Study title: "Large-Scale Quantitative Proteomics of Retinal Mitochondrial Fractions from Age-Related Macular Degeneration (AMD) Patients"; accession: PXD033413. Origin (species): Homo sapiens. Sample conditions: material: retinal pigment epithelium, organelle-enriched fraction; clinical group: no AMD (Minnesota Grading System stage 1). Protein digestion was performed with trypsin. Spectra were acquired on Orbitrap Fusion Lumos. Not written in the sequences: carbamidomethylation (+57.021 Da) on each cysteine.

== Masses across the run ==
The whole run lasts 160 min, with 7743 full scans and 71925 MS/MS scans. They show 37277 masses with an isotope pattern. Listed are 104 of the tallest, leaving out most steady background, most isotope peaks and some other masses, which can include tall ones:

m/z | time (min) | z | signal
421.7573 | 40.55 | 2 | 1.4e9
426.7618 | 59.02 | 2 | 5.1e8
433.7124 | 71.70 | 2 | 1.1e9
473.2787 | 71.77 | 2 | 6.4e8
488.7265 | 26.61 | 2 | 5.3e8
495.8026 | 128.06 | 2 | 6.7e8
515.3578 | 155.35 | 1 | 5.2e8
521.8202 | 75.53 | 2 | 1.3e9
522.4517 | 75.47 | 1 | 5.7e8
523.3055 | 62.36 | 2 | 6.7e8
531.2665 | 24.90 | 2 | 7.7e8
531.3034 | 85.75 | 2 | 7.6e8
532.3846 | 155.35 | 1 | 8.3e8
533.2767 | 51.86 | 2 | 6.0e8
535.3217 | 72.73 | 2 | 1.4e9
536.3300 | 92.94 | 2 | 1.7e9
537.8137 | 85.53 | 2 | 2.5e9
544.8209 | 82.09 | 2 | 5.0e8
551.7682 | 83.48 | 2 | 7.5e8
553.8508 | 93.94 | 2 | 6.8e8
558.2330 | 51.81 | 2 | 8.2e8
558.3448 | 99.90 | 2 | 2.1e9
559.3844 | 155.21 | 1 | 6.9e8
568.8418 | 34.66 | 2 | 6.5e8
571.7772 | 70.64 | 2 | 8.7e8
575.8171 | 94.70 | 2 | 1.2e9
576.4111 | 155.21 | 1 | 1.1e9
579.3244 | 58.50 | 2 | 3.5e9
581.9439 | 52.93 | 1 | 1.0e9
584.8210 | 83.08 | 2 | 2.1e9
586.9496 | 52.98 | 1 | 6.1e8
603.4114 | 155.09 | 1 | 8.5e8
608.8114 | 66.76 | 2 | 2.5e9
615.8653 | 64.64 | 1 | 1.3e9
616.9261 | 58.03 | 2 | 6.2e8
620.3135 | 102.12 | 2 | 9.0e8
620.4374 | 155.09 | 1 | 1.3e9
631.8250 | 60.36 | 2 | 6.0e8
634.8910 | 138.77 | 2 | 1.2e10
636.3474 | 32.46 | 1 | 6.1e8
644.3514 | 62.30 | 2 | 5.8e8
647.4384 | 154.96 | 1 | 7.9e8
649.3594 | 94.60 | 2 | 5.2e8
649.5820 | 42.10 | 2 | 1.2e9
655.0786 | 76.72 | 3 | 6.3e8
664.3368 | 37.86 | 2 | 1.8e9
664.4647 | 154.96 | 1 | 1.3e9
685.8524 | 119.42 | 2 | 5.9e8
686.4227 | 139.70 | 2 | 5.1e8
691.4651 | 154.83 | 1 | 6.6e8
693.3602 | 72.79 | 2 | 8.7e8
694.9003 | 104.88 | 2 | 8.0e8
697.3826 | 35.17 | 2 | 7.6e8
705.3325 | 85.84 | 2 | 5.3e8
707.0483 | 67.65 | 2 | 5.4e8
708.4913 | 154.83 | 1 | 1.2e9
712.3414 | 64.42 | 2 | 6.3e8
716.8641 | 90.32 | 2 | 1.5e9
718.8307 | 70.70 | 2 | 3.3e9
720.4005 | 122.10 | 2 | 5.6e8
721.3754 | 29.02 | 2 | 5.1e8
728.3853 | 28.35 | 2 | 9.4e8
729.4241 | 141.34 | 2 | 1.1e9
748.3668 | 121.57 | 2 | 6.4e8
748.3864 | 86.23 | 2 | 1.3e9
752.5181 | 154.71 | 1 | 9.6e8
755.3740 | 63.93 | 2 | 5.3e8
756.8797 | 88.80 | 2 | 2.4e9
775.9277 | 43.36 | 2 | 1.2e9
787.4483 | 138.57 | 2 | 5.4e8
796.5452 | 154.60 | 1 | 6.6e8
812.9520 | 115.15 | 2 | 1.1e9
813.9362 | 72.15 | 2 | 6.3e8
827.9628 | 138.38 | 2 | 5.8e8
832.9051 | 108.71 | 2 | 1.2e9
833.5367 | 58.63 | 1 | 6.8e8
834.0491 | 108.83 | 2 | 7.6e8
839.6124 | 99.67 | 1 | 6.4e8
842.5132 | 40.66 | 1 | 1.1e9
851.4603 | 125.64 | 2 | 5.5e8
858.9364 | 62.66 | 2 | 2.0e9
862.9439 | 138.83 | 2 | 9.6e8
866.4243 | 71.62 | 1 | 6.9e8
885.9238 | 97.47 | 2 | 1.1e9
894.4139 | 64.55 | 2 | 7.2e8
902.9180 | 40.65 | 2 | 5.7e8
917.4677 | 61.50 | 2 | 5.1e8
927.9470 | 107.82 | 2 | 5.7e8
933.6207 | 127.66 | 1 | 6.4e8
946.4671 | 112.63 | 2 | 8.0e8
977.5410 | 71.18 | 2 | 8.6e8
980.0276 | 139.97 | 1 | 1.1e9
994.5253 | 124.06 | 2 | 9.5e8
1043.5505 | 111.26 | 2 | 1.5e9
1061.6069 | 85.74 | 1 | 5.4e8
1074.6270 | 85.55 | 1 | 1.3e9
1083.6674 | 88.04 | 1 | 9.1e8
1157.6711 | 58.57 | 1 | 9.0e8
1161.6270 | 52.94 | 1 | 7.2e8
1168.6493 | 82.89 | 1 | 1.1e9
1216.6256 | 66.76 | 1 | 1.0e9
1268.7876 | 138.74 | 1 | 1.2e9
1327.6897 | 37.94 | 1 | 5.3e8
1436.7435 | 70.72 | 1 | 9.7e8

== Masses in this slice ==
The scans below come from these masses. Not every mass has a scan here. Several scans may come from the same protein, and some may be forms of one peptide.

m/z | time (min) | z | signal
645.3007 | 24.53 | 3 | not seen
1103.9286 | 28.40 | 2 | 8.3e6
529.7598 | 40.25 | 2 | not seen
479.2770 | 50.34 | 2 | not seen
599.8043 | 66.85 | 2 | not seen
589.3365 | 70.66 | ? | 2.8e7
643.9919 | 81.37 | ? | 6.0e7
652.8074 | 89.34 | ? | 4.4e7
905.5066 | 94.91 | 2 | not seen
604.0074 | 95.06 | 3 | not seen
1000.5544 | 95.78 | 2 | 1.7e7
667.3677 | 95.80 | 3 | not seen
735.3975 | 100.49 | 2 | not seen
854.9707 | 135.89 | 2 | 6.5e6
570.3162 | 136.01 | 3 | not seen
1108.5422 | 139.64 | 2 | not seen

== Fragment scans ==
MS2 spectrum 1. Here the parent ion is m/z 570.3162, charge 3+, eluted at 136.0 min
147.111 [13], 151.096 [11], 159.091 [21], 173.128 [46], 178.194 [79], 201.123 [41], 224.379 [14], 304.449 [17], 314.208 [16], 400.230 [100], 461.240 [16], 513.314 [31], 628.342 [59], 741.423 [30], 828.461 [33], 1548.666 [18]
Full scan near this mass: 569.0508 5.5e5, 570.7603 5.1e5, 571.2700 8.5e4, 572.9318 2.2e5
Suggested sequence: TVLWPNGLSLDIPAGR (90%)
Source protein: Prolow-density lipoprotein receptor-related protein 1 (LRP1, Q07954)
Explained peaks: 400.23: y4, 628.34: y6, 173.13: a2, 201.12: b2, 828.46: y8, 513.31: y5, 741.42: y7, 159.09: imm. W, 314.21: b3

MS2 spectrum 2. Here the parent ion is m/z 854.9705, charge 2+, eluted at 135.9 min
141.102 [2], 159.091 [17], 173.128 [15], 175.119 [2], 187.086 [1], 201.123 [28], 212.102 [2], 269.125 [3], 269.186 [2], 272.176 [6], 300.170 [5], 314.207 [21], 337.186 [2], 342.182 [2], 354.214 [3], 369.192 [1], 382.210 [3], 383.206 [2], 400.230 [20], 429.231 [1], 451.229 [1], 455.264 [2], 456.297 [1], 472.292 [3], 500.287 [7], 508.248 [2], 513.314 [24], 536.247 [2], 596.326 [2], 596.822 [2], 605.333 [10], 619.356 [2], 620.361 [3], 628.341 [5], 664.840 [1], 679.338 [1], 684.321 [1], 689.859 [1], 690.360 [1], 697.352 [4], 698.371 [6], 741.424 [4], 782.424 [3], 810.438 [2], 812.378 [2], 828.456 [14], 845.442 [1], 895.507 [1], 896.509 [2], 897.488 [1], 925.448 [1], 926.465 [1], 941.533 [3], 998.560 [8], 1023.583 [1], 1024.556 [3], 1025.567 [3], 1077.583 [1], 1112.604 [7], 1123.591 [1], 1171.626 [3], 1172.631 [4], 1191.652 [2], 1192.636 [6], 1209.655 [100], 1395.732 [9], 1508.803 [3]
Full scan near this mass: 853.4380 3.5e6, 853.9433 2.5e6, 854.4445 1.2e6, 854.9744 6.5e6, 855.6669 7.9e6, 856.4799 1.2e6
Same neutral mass as scan 1, at another charge and at about the same time. Recurring here: scan 1's b2, b3, y4, y5, y6, y7 and y8.
Suggested sequence: TVLWPNGLSLDIPAGR (99%)
Source protein: Prolow-density lipoprotein receptor-related protein 1 (LRP1, Q07954)
Explained peaks: 1209.66: y12, 201.12: b2, 513.31: y5, 314.21: b3, 400.23: y4, 159.09: imm. W, 173.13: a2, 828.46: y8, 605.33: y12 2+, 1395.73: y13, 998.56: y10, 1112.60: y11, 500.29: b4, 698.37: y13 2+, 272.18: internal LW-CO, 1192.64: y12-NH3, 300.17: internal LW, 628.34: y6, 741.42: y7, 472.29: a4, 269.13: internal PNG, 382.21: internal PNGL, 941.53: y9, 212.10: internal PN, 175.12: y1, 810.44: y8-H2O, 383.21: y4-NH3, 1191.65: y12-H2O, 596.82: y12-NH3 2+, 596.33: y12-H2O 2+, 690.36: y13-NH3 2+ 13C, 429.23: internal LSLD, 689.86: y13-NH3 2+

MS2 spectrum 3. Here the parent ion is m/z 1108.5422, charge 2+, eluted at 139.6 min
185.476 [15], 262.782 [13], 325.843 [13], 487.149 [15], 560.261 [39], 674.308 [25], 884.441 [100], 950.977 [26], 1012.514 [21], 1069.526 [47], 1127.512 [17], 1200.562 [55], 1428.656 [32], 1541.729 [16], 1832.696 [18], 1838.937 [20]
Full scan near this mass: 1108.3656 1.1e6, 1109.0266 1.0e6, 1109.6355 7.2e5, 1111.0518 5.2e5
Suggested sequence: VLAEDFLDIMGQPINPQCR (90%)
Source protein: V-type proton ATPase subunit B, brain isoform (ATP6V1B2, P21281)
Explained peaks: 884.44: y7, 1200.56: y10, 1069.53: y9, 560.26: y4, 1428.66: y12, 674.31: y5, 1012.51: y8, 1541.73: y13

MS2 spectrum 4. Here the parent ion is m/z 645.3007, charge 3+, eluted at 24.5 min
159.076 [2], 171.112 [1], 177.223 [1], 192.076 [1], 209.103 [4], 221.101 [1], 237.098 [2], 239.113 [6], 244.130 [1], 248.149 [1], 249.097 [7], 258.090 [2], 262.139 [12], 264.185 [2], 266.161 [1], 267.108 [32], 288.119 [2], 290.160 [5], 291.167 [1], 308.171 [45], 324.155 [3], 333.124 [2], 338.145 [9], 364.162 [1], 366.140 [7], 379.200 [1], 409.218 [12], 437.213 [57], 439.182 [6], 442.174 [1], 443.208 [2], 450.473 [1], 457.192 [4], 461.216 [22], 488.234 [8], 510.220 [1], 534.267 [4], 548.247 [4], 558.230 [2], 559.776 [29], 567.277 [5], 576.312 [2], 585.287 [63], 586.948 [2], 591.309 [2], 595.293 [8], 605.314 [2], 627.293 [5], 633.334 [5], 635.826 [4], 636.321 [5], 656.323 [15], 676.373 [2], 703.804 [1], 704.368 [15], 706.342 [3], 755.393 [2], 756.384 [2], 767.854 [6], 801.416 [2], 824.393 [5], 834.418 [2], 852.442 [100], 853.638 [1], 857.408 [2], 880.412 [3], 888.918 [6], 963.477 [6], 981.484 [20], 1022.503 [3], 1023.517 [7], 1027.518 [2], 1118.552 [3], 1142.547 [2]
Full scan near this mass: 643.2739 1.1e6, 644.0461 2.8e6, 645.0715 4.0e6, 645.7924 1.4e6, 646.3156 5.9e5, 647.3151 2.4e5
Suggested sequence: no peptide assigned
Part of the spectrum fits: VAHEPVAPPEDK (2+), giving 171.11: b2, 262.14: y2, 308.17: b3, 437.21: b4, 488.23: y4, 534.27: b5, 585.29: y5, 633.33: b6, 656.32: y6, 704.37: b7, 755.39: y7, 852.44: y8, 981.48: y9, 1027.52: b10, 1118.55: y10, 1142.55: b11

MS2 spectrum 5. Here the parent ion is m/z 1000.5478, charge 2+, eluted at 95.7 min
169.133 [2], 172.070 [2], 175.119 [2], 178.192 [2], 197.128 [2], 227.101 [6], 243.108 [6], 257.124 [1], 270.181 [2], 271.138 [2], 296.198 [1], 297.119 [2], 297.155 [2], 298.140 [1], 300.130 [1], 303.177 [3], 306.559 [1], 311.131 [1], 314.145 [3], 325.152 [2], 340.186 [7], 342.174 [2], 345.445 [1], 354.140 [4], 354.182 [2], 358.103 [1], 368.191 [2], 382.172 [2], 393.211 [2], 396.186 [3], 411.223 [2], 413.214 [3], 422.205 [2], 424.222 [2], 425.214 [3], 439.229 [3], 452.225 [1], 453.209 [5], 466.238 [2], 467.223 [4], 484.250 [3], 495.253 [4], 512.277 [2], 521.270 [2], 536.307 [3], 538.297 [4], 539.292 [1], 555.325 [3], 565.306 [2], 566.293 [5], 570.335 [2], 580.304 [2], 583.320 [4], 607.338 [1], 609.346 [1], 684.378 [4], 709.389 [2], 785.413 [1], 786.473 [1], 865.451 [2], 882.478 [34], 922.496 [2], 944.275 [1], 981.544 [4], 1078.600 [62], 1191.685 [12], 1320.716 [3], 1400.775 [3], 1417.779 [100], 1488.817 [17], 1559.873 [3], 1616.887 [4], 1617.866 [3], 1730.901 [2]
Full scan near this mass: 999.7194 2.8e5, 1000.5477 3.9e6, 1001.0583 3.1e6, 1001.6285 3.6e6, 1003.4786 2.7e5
Suggested sequence: GIVNGAAPELPVPTGGPAVGAR (99%)
Source protein: V-type proton ATPase subunit B, brain isoform (ATP6V1B2, P21281)
Explained peaks: 1417.78: y15, 1078.60: y12, 882.48: y10, 1488.82: y16, 1191.69: y13, 340.19: internal PEL, 243.11: internal NGA, 227.10: internal PE, 566.29: b7-NH3, 684.38: y8, 981.54: y11, 495.25: b6-NH3, 1616.89: y18, 583.32: b7, 314.15: internal NGAA, 555.33: a7, 1320.72: y14, 303.18: y3, 536.31: internal PELPV, 565.31: b7-H2O, 411.22: internal APEL, 570.34: y6, 865.45: y10-NH3, 175.12: y1, 297.16: internal GAAP, 922.50: b10, 197.13: internal PV, 709.39: y15 2+, 512.28: b6, 1730.90: y19, 172.07: internal NG, 169.13: internal PV-CO, 270.18: b3, 342.17: internal VNGA, 424.22: b5-NH3, 271.14: internal VNG, 298.14: internal APE

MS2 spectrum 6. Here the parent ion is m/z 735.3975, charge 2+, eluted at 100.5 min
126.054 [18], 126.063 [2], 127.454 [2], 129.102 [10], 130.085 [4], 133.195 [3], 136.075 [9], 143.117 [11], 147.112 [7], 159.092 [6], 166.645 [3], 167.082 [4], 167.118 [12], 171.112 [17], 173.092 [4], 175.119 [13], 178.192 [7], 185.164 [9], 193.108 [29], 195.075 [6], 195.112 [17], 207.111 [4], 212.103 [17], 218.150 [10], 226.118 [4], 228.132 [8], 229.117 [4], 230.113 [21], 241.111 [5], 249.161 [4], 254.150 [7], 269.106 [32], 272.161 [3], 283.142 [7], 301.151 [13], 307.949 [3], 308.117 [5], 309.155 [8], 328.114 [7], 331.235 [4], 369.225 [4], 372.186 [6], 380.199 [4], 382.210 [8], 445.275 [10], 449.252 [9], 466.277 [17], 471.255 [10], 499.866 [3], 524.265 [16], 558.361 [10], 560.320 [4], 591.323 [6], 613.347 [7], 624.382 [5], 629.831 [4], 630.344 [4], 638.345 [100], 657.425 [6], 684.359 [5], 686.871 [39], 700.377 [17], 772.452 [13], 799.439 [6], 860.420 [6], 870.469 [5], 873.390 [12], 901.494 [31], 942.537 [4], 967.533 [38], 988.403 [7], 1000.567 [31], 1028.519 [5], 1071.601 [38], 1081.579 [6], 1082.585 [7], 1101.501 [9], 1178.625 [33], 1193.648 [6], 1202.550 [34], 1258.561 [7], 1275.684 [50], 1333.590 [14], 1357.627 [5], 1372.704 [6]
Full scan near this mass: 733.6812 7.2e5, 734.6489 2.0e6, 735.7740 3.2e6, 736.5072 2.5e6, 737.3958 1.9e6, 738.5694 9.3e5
Suggested sequence: unassigned
Part of the spectrum fits: VATQAVEDVLNIAK (2+), giving 147.11: y1, 171.11: b2, 218.15: y2, 272.16: b3, 331.24: y3, 445.28: y4, 471.26: b5, 558.36: y5, 657.43: y6, 772.45: y7, 901.49: y8, 1000.57: y9, 1071.60: y10

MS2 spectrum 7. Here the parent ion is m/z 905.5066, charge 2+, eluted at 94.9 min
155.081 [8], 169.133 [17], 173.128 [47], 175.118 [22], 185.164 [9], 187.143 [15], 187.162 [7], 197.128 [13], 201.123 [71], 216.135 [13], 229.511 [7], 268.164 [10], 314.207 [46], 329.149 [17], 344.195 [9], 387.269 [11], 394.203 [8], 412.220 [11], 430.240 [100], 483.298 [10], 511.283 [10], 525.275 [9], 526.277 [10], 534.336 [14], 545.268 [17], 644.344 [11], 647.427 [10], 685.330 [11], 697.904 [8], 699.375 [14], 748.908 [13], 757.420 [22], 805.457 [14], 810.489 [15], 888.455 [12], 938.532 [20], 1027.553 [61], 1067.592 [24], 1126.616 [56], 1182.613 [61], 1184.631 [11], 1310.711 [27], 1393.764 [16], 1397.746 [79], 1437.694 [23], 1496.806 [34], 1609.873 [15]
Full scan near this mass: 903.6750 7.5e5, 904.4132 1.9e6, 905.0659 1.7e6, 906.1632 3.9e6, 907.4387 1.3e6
Suggested sequence: TVIVSKDEQYLFLVR (99%)
Source protein: Sortilin-related receptor (SORL1, Q92673)
Explained peaks: 1397.75: y11, 201.12: b2, 1182.61: y9, 173.13: a2, 314.21: b3, 1496.81: y12, 1310.71: y10, 1067.59: y8, 175.12: y1, 938.53: y7, 810.49: y6, 1609.87: y13, 805.46: y13 2+, 699.38: y11 2+, 534.34: y4, 216.14: internal SK, 748.91: y12 2+, 387.27: y3, 647.43: y5
Likely interfering peptide: LCSGPGIVGNVLVDPSAR (2+), giving 430.24: y4, 545.27: y5, 685.33: b7, 757.42: y7, 1027.55: y10, 1126.62: y11

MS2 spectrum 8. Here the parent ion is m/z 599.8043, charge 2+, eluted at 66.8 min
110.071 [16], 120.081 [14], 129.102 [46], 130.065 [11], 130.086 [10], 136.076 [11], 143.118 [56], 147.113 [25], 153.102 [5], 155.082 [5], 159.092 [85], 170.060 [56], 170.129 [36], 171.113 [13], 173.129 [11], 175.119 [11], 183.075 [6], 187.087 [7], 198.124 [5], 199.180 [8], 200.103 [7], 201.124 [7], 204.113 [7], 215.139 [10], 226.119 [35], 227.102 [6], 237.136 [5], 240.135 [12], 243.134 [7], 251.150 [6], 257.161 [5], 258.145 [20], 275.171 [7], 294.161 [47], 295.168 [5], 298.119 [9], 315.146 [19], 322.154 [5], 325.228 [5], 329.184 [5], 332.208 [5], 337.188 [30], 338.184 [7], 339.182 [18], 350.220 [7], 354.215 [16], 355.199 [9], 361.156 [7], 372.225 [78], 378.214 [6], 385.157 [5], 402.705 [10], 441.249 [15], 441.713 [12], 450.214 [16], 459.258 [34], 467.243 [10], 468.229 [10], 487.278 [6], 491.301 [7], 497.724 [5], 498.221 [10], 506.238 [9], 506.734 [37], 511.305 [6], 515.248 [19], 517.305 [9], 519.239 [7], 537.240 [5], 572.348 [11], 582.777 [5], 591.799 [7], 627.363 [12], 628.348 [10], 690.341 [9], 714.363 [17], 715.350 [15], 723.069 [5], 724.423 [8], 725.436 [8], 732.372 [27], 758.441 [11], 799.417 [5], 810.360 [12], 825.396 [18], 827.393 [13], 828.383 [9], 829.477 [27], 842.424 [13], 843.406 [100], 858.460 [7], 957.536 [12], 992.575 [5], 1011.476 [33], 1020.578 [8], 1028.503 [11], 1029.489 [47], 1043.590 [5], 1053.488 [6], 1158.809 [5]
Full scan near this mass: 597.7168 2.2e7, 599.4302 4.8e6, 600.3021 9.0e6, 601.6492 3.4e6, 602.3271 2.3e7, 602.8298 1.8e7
Suggested sequence: no peptide assigned

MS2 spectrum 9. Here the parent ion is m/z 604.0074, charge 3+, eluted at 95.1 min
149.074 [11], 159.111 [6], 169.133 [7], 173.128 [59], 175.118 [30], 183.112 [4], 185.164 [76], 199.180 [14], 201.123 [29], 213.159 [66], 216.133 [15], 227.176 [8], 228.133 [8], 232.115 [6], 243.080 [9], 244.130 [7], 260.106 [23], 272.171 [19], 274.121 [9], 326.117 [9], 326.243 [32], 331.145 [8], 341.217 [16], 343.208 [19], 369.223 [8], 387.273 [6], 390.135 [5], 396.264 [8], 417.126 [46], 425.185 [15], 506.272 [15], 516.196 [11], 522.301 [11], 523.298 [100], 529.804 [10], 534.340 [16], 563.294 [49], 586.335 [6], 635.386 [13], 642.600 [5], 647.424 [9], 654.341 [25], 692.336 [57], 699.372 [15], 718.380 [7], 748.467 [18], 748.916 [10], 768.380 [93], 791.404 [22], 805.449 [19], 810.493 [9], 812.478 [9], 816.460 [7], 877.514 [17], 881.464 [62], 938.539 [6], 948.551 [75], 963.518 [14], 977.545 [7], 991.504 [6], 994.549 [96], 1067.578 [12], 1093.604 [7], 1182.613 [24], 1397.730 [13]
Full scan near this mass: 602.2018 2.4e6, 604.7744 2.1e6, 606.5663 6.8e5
Same neutral mass as scan 7, in a different charge state and at about the same time. Recurring here: scan 7's y6, y7, y8, y9, y11, y11 2+, y12 2+ and y13 2+.
Suggested sequence: TVIVSKDEQYLFLVR (99%)
Source protein: Sortilin-related receptor (SORL1, Q92673)
Explained peaks: 173.13: a2, 175.12: y1, 201.12: b2, 1182.61: y9, 805.45: y13 2+, 534.34: y4, 699.37: y11 2+, 1397.73: y11, 1067.58: y8, 748.92: y12 2+, 647.42: y5, 810.49: y6, 387.27: y3, 938.54: y7, 183.11: b2-H2O
Likely interfering peptide: LVLLNMPGPPR (2+), giving 213.16: b2, 272.17: y2, 326.24: b3, 369.22: y3, 523.30: y5, 654.34: y6, 768.38: y7, 881.46: y8, 994.55: y9

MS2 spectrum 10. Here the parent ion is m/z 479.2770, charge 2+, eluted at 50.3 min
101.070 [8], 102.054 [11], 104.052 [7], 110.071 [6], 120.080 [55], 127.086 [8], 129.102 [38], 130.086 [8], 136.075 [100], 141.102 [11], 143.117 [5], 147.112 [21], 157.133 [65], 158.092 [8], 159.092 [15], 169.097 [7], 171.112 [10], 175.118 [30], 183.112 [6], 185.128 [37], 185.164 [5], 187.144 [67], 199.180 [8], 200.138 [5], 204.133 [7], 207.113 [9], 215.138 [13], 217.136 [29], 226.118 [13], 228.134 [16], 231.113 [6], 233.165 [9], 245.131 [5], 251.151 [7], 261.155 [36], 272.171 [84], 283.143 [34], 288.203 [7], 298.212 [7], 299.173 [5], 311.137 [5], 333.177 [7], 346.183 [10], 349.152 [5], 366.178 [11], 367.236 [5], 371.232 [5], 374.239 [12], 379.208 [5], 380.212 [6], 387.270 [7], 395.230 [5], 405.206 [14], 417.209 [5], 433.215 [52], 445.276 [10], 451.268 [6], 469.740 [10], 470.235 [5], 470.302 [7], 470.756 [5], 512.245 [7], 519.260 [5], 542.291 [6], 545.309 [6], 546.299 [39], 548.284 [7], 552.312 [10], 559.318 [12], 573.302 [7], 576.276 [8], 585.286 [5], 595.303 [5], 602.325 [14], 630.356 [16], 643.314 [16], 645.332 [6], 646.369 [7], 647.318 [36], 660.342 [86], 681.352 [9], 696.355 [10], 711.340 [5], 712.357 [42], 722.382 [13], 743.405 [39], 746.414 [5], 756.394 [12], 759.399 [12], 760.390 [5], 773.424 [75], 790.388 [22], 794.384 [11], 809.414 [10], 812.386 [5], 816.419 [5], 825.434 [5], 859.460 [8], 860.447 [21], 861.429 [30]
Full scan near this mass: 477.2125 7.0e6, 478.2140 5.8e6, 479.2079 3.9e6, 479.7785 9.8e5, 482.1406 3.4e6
Suggested sequence: ALLNLSNGR (99%)
Source protein: Transient receptor potential cation channel subfamily V member 4 (TRPV4, Q9HBA0)
Explained peaks: 660.34: y6, 773.42: y7, 157.13: a2, 433.22: y4, 546.30: y5, 185.13: b2, 175.12: y1, 643.31: y6-NH3, 756.39: y7-NH3, 346.18: y3, 158.09: y1-NH3, 298.21: b3, 395.23: b4-NH3

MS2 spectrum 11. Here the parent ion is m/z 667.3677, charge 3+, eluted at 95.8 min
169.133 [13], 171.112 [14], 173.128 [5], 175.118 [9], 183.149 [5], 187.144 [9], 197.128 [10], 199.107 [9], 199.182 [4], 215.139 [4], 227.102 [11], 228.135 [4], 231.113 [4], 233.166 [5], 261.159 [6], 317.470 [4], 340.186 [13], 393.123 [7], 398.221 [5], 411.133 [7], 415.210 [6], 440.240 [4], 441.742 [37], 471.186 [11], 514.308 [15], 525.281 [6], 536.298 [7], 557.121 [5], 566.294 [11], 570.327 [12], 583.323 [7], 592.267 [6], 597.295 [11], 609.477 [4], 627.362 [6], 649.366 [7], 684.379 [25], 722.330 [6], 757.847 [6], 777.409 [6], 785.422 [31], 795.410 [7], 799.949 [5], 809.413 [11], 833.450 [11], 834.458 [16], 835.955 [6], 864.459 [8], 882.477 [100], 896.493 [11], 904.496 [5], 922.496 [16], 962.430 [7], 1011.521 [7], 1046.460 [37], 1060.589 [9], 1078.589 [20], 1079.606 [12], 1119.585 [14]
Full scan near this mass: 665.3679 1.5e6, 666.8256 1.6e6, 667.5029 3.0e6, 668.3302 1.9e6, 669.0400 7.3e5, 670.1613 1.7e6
Same neutral mass as scan 5, in a different charge state and at about the same time. The peaks in common include scan 5's b7, b10, y1, y6, y8, y10 and y12.
Suggested sequence: GIVNGAAPELPVPTGGPAVGAR (90%)
Source protein: V-type proton ATPase subunit B, brain isoform (ATP6V1B2, P21281)
Explained peaks: 882.48: y10, 441.74: y10 2+, 785.42: y9, 684.38: y8, 1078.59: y12, 922.50: b10, 171.11: b2, 340.19: internal PEL, 169.13: internal PV-CO, 570.33: y6, 566.29: b7-NH3, 809.41: b9, 227.10: internal PE, 197.13: internal PV, 199.11: internal PT, 1060.59: y12-H2O, 175.12: y1, 864.46: y10-H2O, 583.32: b7, 627.36: y7, 904.50: b10-H2O, 228.14: internal AVG

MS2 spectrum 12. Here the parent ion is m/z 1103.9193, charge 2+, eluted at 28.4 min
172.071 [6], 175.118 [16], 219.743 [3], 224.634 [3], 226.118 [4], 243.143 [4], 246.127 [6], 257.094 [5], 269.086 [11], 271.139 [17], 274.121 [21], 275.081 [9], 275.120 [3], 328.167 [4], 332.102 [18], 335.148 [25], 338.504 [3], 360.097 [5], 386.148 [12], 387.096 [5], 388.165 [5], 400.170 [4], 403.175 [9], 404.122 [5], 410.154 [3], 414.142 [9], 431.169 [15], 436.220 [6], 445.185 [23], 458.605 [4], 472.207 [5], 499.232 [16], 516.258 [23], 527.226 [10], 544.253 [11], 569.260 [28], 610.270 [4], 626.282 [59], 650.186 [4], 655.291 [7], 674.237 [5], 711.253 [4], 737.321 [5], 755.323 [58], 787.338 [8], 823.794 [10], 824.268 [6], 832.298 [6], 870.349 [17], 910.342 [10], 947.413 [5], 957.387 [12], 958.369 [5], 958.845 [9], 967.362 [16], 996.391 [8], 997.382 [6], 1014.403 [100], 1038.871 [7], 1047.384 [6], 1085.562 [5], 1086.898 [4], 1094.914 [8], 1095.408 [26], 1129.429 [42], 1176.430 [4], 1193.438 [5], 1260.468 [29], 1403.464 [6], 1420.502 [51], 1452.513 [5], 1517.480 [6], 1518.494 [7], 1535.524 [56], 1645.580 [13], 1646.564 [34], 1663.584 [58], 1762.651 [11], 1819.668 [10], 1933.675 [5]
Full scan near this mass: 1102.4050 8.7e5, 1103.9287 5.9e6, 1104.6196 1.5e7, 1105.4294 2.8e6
Suggested sequence: LCNGVQDCMDGSDEGPHCR (99%)
Source protein: Prolow-density lipoprotein receptor-related protein 1 (LRP1, Q07954)
Explained peaks: 1014.40: y9, 626.28: y5, 1663.58: y14, 755.32: y6, 1535.52: y13, 1420.50: y12, 1129.43: y10, 1646.56: y14-NH3, 1260.47: y11, 569.26: y4, 1095.41: precursor-NH3 2+, 335.15: y2, 516.26: a5, 445.19: b4, 274.12: b2, 332.10: internal CNG, 870.35: y7, 271.14: internal NGV, 175.12: y1, 967.36: y17 2+, 431.17: internal CNGV, 1645.58: y14-H2O, 957.39: y8, 544.25: b5, 1762.65: y15, 1819.67: y16, 910.34: y16 2+, 527.23: b5-NH3, 275.08: internal CN, 958.85: y17-NH3 2+, 996.39: y9-H2O, 1094.91: precursor-H2O 2+, 787.34: b7, 1038.87: y18-NH3 2+, 655.29: b6-NH3, 1518.49: y13-NH3, 832.30: y14 2+, 997.38: y9-NH3, 246.13: a2, 1047.38: y18 2+, 172.07: internal NG, 1403.46: y12-NH3, 388.17: b3, 1193.44: b10, 404.12: internal QDC, 1452.51: b13, 472.21: y3

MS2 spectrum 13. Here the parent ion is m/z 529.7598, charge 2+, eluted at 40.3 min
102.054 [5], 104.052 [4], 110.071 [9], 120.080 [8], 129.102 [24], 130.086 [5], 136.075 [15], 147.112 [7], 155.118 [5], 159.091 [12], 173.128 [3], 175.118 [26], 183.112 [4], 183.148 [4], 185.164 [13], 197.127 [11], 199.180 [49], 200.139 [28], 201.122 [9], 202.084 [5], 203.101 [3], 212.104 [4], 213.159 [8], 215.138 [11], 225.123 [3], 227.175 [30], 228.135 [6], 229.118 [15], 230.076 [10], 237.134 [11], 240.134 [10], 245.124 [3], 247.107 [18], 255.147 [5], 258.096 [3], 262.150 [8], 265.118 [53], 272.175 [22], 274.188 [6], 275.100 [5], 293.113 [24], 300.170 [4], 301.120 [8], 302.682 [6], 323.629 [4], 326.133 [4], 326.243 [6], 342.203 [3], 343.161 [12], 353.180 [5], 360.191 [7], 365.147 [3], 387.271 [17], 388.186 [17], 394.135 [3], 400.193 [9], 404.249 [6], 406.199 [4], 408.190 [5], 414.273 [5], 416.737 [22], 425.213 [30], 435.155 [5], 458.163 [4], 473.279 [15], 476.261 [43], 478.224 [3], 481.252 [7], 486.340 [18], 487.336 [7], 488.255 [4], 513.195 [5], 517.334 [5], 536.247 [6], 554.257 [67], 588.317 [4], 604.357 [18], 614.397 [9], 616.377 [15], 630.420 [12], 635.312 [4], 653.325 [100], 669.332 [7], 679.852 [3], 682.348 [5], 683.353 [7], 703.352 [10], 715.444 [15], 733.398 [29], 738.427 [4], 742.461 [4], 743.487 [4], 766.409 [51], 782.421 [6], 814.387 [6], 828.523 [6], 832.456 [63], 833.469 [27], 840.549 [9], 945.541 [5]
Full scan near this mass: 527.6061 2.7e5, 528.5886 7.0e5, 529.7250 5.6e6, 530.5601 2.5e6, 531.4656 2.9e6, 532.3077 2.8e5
Suggested sequence: EYIVEYSR (99%)
Source protein: Sortilin-related receptor (SORL1, Q92673)
Explained peaks: 653.33: y5, 554.26: y4, 265.12: a2, 766.41: y6, 425.21: y3, 175.12: y1, 293.11: b2, 388.19: b3-H2O, 136.08: imm. Y, 262.15: y2, 536.25: y4-H2O, 102.05: a1, 408.19: y3-NH3, 275.10: b2-H2O, 406.20: b3, 635.31: y5-H2O, 245.12: y2-NH3, 342.20: internal IVE
Likely interfering peptide: IIVEKPFGR (2+), giving 227.18: b2, 326.24: b3, 476.26: y4, 604.36: y5, 733.40: y6

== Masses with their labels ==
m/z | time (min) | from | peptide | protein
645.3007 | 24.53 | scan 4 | unknown | -
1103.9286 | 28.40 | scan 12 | LCNGVQDCMDGSDEGPHCR | LRP1
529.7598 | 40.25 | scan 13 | EYIVEYSR | SORL1
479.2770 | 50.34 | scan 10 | ALLNLSNGR | TRPV4
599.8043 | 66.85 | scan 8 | unknown | -
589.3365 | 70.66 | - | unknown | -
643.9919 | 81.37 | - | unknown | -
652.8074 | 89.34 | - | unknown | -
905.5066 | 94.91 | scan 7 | TVIVSKDEQYLFLVR | SORL1
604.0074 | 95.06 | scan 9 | TVIVSKDEQYLFLVR | SORL1
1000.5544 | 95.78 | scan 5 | GIVNGAAPELPVPTGGPAVGAR | ATP6V1B2
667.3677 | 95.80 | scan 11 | GIVNGAAPELPVPTGGPAVGAR | ATP6V1B2
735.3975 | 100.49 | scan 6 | unknown | -
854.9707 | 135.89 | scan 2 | TVLWPNGLSLDIPAGR | LRP1
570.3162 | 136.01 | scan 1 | TVLWPNGLSLDIPAGR | LRP1
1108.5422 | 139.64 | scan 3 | VLAEDFLDIMGQPINPQCR | ATP6V1B2

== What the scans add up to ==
- Scans 1, 2 and 12: 2 peptides of Prolow-density lipoprotein receptor-related protein 1 (LRP1, Q07954). These scans cover residues 91-109 and 697-712 of its 4544 residues.
- Scans 3, 5 and 11: 2 peptides of V-type proton ATPase subunit B, brain isoform (ATP6V1B2, P21281). These scans cover residues 8-29 and 145-163 of its 511 residues.
- Scans 7, 9 and 13: 2 peptides of Sortilin-related receptor (SORL1, Q92673). These scans cover residues 1685-1692 and 1896-1910 of its 2214 residues.